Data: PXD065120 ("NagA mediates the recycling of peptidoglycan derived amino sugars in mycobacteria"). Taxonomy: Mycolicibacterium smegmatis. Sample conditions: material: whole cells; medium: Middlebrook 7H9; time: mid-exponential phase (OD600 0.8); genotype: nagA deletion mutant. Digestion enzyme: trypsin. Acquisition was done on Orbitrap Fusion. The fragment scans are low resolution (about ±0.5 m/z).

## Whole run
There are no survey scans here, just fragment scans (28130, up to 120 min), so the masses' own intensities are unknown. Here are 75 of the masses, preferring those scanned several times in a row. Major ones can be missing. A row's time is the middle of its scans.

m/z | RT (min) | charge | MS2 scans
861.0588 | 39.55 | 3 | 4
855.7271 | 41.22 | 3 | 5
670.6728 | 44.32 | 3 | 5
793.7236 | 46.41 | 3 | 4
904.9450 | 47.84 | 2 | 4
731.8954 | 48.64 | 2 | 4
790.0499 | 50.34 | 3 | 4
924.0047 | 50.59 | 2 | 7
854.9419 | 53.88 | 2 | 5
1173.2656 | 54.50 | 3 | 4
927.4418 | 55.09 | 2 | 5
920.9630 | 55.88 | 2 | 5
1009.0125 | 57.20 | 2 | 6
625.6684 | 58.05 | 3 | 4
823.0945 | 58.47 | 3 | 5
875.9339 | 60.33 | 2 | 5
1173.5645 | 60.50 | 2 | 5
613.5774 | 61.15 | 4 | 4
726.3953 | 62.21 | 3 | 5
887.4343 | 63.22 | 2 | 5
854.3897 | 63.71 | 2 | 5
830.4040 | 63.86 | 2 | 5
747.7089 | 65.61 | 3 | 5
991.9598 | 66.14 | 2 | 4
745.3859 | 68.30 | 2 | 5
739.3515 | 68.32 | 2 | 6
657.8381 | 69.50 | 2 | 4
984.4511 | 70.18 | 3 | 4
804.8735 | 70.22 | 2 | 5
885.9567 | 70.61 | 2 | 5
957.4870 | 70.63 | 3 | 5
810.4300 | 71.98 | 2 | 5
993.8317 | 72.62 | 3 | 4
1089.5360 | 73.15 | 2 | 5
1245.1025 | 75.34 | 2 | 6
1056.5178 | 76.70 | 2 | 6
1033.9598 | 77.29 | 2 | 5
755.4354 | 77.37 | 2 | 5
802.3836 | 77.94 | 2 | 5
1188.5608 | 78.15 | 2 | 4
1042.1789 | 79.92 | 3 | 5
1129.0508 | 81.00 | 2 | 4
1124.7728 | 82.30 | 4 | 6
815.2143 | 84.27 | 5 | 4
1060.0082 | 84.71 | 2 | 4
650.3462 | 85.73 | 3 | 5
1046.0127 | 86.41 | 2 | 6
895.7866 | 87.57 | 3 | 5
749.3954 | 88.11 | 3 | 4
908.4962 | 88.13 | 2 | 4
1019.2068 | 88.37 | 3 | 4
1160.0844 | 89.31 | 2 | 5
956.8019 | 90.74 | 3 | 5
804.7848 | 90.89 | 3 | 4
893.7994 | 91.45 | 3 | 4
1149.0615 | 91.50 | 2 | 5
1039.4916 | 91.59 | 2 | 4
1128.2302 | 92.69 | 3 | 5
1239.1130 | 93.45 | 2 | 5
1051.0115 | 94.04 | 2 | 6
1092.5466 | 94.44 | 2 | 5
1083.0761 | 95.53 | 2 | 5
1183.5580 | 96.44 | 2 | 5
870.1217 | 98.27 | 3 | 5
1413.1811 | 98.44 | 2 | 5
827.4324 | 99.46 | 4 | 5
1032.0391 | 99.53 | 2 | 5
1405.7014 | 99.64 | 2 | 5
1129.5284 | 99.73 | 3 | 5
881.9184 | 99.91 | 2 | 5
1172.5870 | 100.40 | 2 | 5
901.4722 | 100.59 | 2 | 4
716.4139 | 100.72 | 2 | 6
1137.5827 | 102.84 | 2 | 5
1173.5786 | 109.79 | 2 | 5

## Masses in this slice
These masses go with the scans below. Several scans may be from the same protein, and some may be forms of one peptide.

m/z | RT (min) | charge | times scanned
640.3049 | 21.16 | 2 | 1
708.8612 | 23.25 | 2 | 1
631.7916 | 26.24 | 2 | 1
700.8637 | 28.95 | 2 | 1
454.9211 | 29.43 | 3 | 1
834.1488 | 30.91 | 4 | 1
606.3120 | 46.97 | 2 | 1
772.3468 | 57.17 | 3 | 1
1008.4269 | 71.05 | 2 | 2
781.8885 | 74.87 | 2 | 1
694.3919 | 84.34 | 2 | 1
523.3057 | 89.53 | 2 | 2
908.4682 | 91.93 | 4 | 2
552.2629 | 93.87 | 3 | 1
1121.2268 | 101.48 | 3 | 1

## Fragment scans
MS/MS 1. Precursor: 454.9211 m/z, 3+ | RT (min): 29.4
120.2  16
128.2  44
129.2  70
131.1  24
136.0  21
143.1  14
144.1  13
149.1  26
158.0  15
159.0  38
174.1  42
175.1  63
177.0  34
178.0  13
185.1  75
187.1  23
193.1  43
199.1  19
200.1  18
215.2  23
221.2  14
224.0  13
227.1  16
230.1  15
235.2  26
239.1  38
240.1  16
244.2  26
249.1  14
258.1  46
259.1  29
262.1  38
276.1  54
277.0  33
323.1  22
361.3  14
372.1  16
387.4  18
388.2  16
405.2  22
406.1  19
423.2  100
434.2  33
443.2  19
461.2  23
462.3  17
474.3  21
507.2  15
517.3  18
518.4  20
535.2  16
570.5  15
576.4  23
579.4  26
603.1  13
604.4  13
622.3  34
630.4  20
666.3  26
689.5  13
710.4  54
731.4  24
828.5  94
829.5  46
ID: LVANHPTLENVR
Est. probability: 98%
Peak identities: y1 175.1 | a2 185.1 | y4 517.3 | b5-NH3 518.4 | b5 535.2 | y5 630.4 | y6 731.4 | y7 828.5 | y7 isotope 829.5

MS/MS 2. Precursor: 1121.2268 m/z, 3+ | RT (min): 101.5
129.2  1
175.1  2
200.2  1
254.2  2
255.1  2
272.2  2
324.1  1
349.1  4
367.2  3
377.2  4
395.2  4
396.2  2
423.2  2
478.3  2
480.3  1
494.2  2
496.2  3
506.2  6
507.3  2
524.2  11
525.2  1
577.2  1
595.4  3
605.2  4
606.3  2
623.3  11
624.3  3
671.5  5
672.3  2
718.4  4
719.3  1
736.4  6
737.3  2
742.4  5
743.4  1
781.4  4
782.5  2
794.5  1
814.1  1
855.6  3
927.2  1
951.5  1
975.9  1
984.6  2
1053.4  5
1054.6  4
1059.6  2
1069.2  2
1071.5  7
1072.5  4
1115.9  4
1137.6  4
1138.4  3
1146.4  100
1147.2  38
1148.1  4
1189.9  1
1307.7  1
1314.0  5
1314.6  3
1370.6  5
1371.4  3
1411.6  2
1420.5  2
ID: EAGHEVIGYDPRPEVSDVANLEELAGALSAPR
Est. probability: 90%
Peak identities: y2 272.2 | a4 367.2 | b4-H2O 377.2 | b4 395.2 | a5 496.2 | b5-H2O 506.2 | b5-H2O isotope 507.3 | b5 524.2 | b5 isotope 525.2 | a6 595.4 | b6-H2O 605.2 | b6-H2O isotope 606.3 | b6 623.3 | b6 isotope 624.3 | y7 671.5 | y7 isotope 672.3 | b7-H2O 718.4 | b7-H2O isotope 719.3 | b7 736.4 | b7 isotope 737.3 | y8 742.4 | y8 isotope 743.4 | y9 855.6 | y10 984.6 | b10-H2O 1053.4 | b10-H2O isotope 1054.6 | b10 1071.5 | b10 isotope 1072.5 | y22++ 1146.4

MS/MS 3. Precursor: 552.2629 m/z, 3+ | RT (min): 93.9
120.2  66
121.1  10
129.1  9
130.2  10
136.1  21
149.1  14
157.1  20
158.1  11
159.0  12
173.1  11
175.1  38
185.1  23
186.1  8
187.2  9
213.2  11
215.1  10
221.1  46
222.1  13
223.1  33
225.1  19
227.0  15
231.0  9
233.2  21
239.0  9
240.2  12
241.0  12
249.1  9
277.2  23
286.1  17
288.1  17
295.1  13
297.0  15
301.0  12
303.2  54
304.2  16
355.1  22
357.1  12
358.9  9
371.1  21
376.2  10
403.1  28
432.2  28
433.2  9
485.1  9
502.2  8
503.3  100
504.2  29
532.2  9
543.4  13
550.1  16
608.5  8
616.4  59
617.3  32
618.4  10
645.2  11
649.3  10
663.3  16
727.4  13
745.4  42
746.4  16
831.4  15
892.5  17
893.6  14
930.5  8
ID: IFDDGDVFEIAEQR via the M+1 peak
Est. probability: 90%
Peak identities: immonium F 120.2 | y1-H2O 157.1 | y1 175.1 | a2 233.2 | y2-NH3 286.1 | y2 303.2 | b3 376.2 | y3 432.2 | y3 isotope 433.2 | y4 503.3 | y4 isotope 504.2 | y5 616.4 | y5 isotope 617.3 | b6 663.3 | y6-H2O 727.4 | y6 745.4 | y6 isotope 746.4 | y7 892.5

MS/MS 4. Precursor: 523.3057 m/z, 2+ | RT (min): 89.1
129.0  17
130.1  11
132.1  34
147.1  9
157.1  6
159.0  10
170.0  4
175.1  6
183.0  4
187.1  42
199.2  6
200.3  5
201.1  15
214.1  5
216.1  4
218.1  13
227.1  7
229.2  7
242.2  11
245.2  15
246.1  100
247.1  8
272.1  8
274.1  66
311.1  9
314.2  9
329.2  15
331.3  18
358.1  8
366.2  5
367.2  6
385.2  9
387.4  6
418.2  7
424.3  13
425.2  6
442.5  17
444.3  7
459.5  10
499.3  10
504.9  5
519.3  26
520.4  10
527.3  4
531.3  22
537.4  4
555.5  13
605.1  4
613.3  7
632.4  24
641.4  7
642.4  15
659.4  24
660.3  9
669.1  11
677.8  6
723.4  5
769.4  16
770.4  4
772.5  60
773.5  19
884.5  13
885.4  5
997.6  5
ID: SWLQSLLAK
Est. probability: 99%
Peak identities: y1-H2O 129.0 | y1 147.1 | immonium W 159.0 | y2-NH3 201.1 | y2 218.1 | a2 246.1 | b2 274.1 | y3-NH3 314.2 | y3 331.3 | y4 444.3 | y5 531.3 | y6-H2O 641.4 | y6-NH3 642.4 | y6 659.4 | y6 isotope 660.3 | y7 772.5 | y7 isotope 773.5

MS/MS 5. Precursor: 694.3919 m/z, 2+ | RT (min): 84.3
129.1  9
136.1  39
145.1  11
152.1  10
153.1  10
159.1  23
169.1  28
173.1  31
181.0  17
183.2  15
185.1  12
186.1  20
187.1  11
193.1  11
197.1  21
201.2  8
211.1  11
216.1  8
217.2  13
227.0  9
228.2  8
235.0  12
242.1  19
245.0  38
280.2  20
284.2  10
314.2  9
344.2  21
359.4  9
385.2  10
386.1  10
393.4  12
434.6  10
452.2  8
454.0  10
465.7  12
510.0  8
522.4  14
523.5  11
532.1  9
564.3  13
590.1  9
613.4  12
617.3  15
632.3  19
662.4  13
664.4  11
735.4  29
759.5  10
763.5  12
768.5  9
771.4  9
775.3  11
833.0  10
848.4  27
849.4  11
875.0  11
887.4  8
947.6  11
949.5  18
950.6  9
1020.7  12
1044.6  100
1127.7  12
ID: VPM[Oxidation]PVIAASLFAR
Est. probability: 99%
Peak identities: a2 169.1 | b2 197.1 | b3 344.2 | y6 664.4 | y7 735.4 | y8 848.4 | y8 isotope 849.4 | y9 947.6 | y10 1044.6

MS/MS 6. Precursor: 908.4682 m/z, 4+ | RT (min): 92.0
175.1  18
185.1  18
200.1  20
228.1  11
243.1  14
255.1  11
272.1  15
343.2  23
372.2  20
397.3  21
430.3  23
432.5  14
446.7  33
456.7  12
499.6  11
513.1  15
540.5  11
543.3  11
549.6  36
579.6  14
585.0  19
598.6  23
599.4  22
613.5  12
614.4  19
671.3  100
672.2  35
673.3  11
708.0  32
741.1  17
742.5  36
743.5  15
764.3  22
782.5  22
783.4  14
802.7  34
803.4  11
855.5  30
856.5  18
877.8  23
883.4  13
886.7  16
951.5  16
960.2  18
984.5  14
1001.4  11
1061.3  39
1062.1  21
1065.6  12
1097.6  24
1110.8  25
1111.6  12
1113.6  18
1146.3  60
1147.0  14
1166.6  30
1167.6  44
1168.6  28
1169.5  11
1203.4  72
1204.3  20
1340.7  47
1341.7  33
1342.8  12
Against scan 2, this peptide measures about 269.19 Da heavier. The peaks in common include that scan's y2, y8, y9 and y10.
ID: LREAGHEVIGYDPRPEVSDVANLEELAGALSAPR
Est. probability: 99%
Peak identities: y1 175.1 | b3++ 200.1 | y2-NH3 255.1 | y2 272.1 | y3 343.2 | b7++ 397.3 | y4 430.3 | b8++ 446.7 | y5 543.3 | b11++ 613.5 | y6 614.4 | b19+++ 708.0 | y8 742.5 | y8 isotope 743.5 | y22+++ or b21+++ 764.3 | b22+++ or y23+++ 802.7 | y9 855.5 | y9 isotope 856.5 | b24+++ 883.4 | b17++ 960.2 | y10 984.5 | b19++ 1061.3 | y21++ 1097.6 | b20++ 1110.8 | y11 1113.6 | y22++ or b21++ 1146.3 | b22++ or y23++ 1203.4 | y13 or b12 1340.7

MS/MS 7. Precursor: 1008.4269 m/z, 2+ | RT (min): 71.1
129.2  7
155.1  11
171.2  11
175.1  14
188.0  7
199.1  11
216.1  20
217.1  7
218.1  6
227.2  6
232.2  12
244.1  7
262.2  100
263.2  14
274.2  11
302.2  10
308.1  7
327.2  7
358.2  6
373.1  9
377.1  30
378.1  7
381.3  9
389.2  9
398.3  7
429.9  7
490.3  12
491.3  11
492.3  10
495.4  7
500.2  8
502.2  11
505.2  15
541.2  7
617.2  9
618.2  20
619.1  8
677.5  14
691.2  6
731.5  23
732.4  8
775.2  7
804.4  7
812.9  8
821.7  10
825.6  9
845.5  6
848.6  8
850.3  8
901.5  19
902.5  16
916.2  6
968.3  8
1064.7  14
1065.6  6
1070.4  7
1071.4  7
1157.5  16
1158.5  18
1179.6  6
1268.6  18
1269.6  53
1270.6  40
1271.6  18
ID: EDPGFAEISGYTEDSGEGR
Est. probability: 90%
Peak identities: y1 175.1 | b2-H2O 227.2 | y2 232.2 | y5 505.2 | b6 617.2 | y8 850.3 | y10 1070.4 | y11 1157.5 | y12 1270.6 | y12 isotope 1271.6

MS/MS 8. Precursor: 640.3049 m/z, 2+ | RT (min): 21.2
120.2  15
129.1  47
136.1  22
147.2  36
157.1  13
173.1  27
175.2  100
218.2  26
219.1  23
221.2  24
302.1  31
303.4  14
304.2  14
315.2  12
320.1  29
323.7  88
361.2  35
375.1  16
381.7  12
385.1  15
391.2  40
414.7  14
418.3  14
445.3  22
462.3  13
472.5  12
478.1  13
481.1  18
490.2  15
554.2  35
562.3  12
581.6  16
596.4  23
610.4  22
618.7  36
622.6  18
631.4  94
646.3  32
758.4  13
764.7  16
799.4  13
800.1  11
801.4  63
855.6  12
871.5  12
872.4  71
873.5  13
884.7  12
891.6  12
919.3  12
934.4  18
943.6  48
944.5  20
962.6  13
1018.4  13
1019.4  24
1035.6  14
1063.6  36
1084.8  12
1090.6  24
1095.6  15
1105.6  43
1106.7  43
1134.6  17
ID: ATFAAGDREGER
Est. probability: 99%
Peak identities: immonium F 120.2 | y1-H2O 157.1 | b2 173.1 | y1 175.2 | b3-H2O 302.1 | y2 304.2 | b3 320.1 | y3 361.2 | b4 391.2 | b5 462.3 | y4 490.2 | y10++ 554.2 | parent-H2O++ 631.4 | y5 646.3 | y8-NH3 872.4 | y8-NH3 isotope 873.5 | b11 1105.6

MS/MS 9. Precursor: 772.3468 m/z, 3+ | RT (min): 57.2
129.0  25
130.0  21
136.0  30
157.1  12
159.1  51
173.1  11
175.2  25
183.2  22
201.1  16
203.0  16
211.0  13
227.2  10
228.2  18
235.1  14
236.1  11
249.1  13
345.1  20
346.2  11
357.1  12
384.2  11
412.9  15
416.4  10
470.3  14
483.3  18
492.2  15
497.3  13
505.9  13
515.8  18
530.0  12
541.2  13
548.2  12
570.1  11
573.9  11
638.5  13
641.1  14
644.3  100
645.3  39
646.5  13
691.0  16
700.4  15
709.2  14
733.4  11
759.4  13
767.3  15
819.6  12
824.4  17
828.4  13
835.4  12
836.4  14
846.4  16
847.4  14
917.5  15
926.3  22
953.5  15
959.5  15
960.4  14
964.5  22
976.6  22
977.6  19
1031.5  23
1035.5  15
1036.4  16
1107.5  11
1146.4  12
ID: HFANPAEGWAGAAAETC[Carbamidomethyl]AEAQR
Est. probability: 99%
Peak identities: y1-H2O 157.1 | immonium W 159.1 | y1 175.2 | b7++ 384.2 | b8++ 412.9 | b4 470.3 | b9++ 505.9 | b11++ 570.1 | b6 638.5 | b13++ 641.1 | y13-H2O++ 644.3 | b7 767.3 | b8 824.4 | y7 835.4 | y8 964.5 | y9 1035.5

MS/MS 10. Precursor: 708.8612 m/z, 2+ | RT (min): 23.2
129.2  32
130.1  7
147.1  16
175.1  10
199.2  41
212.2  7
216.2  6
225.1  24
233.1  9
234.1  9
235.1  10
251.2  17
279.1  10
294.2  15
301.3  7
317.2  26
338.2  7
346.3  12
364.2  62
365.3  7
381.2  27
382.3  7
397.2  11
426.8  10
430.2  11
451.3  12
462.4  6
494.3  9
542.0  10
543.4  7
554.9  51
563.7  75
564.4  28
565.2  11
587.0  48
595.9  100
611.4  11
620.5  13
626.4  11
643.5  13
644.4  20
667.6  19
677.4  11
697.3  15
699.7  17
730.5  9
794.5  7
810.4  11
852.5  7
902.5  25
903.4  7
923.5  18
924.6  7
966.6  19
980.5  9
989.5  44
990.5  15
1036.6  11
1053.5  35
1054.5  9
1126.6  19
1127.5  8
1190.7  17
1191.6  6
ID: IIHSGDTQALSM[Oxidation]K
Est. probability: 99%
Peak identities: y1-H2O 129.2 | y1 147.1 | a2 199.2 | y2 294.2 | y6-H2O++ 338.2 | b3-H2O 346.3 | b3 364.2 | b3 isotope 365.3 | y3 381.2 | y3 isotope 382.3 | b8++ 426.8 | b4 451.3 | b9++ 462.4 | y4 494.3 | y11-H2O++ 587.0 | y11++ 595.9 | y12-H2O++ 643.5 | y7 794.5 | b8 852.5 | b9 923.5 | b9 isotope 924.6 | y9 966.6 | b10 1036.6 | y10 1053.5 | y10 isotope 1054.5 | y11 1190.7 | y11 isotope 1191.6

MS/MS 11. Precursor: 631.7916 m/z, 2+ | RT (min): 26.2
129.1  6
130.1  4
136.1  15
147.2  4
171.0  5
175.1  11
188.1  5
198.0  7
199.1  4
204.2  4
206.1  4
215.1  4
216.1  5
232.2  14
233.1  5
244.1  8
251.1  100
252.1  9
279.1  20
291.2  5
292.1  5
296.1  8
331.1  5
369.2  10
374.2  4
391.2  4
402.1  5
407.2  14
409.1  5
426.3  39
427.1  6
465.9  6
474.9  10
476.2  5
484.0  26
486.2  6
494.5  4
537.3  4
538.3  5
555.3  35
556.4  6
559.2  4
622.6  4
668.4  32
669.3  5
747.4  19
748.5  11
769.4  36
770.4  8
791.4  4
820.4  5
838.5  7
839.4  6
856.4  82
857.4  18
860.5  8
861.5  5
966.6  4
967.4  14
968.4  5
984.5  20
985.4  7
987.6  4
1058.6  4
ID: DYQSTLEGHGR
Est. probability: 99%
Peak identities: immonium Y 136.1 | y1 175.1 | y2-NH3 215.1 | y2 232.2 | a2 251.1 | b2 279.1 | y3 369.2 | b3 407.2 | y4 426.3 | y4 isotope 427.1 | y9-H2O++ 484.0 | y5-H2O 537.3 | y5-NH3 538.3 | y5 555.3 | y5 isotope 556.4 | y6 668.4 | y6 isotope 669.3 | y7 769.4 | y7 isotope 770.4 | b7-NH3 820.4 | y8-H2O 838.5 | y8 856.4 | y8 isotope 857.4 | y9-NH3 967.4 | y9-NH3 isotope 968.4 | y9 984.5 | y9 isotope 985.4

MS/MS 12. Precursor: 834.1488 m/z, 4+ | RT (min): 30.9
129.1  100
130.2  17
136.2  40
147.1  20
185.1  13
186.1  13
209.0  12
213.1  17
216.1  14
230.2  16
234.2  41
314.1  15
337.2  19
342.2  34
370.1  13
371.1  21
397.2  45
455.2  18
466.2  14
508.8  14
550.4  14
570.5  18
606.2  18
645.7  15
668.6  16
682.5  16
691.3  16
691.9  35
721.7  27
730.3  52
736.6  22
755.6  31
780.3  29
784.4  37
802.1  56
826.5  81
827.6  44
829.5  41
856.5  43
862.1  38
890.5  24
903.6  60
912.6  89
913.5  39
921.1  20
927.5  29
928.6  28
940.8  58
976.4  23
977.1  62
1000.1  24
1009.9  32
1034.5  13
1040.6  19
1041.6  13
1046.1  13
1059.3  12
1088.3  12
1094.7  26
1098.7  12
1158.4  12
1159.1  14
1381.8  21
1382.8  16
ID: KAHEC[Carbamidomethyl]ESTRPEGPGDATKPDELATTASVYSK via the M+1 peak
Est. probability: 99%
Peak identities: y1-H2O 129.1 | immonium Y 136.2 | y1 147.1 | y2-H2O 216.1 | y2 234.2 | b3 337.2 | y3 397.2 | b4 466.2 | b9++ 550.4 | y14++ or y7 755.6 | b15++ 826.5 | parent-H2O++++ 829.5 | y8 856.5 | b16++ 862.1 | b17++ 912.6 | y9 927.5 | b18++ or y19++ 976.4 | y10 1040.6 | y10 isotope 1041.6 | y13 1381.8 | y13 isotope 1382.8

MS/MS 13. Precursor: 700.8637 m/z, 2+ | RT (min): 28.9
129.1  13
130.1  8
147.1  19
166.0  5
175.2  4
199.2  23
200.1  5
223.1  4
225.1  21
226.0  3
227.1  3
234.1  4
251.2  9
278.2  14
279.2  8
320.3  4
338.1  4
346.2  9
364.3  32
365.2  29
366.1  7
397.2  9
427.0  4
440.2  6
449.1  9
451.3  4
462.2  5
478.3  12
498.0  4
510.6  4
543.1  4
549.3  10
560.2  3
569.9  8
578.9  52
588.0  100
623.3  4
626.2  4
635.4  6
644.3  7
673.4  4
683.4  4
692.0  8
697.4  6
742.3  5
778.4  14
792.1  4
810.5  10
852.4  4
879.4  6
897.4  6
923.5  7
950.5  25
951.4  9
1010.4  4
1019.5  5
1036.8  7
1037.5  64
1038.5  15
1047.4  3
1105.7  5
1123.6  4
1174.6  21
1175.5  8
Compared with scan 10, the neutral mass is about 16.00 Da lighter. The peaks in common include that scan's b3, b4, b8, b9 and y1. Moved by the same mass: that scan's y2 to 278.2, y3 to 365.2, y4 to 478.3, y7 to 778.4, y9 to 950.5.
ID: IIHSGDTQALSMK
Est. probability: 99%
Peak identities: y1-H2O 129.1 | y1 147.1 | a2 199.2 | b2 227.1 | y2 278.2 | b3-H2O 346.2 | b3 364.3 | y3 365.2 | y3 isotope 366.1 | b4 451.3 | y4 478.3 | y5 549.3 | y11-H2O++ 578.9 | y11++ 588.0 | b6 623.3 | parent-H2O++ 692.0 | y7 778.4 | b8 852.4 | b9 923.5 | y9 950.5 | y9 isotope 951.4 | y10 1037.5 | y10 isotope 1038.5 | b11 1123.6 | y11 1174.6 | y11 isotope 1175.5

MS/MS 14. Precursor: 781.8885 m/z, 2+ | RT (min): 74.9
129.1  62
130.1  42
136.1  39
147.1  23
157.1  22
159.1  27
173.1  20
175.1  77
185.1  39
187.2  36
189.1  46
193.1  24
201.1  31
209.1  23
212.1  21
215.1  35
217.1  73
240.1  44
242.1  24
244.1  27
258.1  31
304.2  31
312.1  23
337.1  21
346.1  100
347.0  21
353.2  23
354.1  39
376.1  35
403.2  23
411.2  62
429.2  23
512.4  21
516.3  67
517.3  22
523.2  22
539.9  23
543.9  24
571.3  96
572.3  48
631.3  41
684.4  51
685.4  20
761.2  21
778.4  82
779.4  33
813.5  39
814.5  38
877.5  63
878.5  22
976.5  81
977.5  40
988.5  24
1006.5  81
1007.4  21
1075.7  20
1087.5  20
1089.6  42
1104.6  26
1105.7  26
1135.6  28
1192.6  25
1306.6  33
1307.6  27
ID: SEELQYELPGLER
Est. probability: 99%
Peak identities: immonium Y 136.1 | y1-H2O 157.1 | y1 175.1 | a2 189.1 | b2 217.1 | y2 304.2 | b3 346.1 | y9-H2O++ 543.9 | y5 571.3 | y5 isotope 572.3 | y6 684.4 | y6 isotope 685.4 | y7 813.5 | y8 976.5 | y8 isotope 977.5 | y9-NH3 1087.5 | b9 1089.6 | y9 1104.6

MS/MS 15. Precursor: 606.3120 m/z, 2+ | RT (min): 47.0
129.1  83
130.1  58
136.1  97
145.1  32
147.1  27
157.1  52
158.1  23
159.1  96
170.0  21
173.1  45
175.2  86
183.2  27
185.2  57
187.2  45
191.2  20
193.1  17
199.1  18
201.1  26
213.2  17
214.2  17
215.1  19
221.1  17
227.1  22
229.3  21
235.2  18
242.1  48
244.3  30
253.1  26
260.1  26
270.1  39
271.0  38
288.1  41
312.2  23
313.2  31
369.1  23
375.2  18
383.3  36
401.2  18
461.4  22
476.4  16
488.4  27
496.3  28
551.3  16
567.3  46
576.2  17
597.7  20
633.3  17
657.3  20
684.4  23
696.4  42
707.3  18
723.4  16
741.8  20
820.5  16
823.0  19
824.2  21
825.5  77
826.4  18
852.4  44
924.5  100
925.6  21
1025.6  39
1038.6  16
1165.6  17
ID: WTVEEAIAHR
Est. probability: 99%
Peak identities: y1-H2O 157.1 | y1 175.2 | a2 260.1 | b2-H2O 270.1 | b2 288.1 | y2 312.2 | b3-H2O 369.1 | y3 383.3 | y4 496.3 | y5 567.3 | y6 696.4 | y7 825.5 | y7 isotope 826.4 | y8 924.5 | y8 isotope 925.6 | y9 1025.6

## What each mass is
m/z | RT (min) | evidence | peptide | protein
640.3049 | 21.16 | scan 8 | ATFAAGDREGER | Uncharacterized protein (I7FCE3)
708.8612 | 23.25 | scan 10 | IIHSGDTQALSM[Oxidation]K | Uncharacterized protein (I7FCE3)
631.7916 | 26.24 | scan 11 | DYQSTLEGHGR | Uncharacterized protein (I7FCE3)
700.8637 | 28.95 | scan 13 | IIHSGDTQALSMK | Uncharacterized protein (I7FCE3)
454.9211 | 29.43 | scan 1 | LVANHPTLENVR | Uncharacterized protein (I7FCE3)
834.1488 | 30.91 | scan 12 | KAHEC[Carbamidomethyl]ESTRPEGPGDATKPDELATTASVYSK via the M+1 peak | Uncharacterized protein (I7FCE3)
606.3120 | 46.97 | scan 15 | WTVEEAIAHR | 6-phosphogluconate dehydrogenase, decarboxylating (A0QND7)
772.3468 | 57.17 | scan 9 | HFANPAEGWAGAAAETC[Carbamidomethyl]AEAQR | Uncharacterized protein (I7FCE3)
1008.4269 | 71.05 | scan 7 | EDPGFAEISGYTEDSGEGR | 6-phosphogluconate dehydrogenase, decarboxylating (A0QND7)
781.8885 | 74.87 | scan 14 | SEELQYELPGLER | Uncharacterized protein (I7FCE3)
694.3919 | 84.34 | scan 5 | VPM[Oxidation]PVIAASLFAR | 6-phosphogluconate dehydrogenase, decarboxylating (A0QND7)
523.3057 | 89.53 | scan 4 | SWLQSLLAK | 6-phosphogluconate dehydrogenase, decarboxylating (A0QND7)
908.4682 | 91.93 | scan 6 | LREAGHEVIGYDPRPEVSDVANLEELAGALSAPR | 6-phosphogluconate dehydrogenase, decarboxylating (A0QND7)
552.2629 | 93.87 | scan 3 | IFDDGDVFEIAEQR via the M+1 peak | Propionyl-CoA carboxylase beta chain (A0R616)
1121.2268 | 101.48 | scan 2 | EAGHEVIGYDPRPEVSDVANLEELAGALSAPR | 6-phosphogluconate dehydrogenase, decarboxylating (A0QND7)

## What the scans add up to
- Scans 1, 8, 9, 10, 11, 12, 13 and 14: 7 peptides of Uncharacterized protein (MSMEI_0076, I7FCE3). These scans cover residues 2-45, 55-66, 142-154, 162-194 and 224-235 of its 520 residues.
- Scans 2, 4, 5, 6, 7 and 15: 6 peptides of 6-phosphogluconate dehydrogenase, decarboxylating (MSMEG_0002, A0QND7). These scans cover residues 19-52, 211-219 and 223-264 of its 297 residues.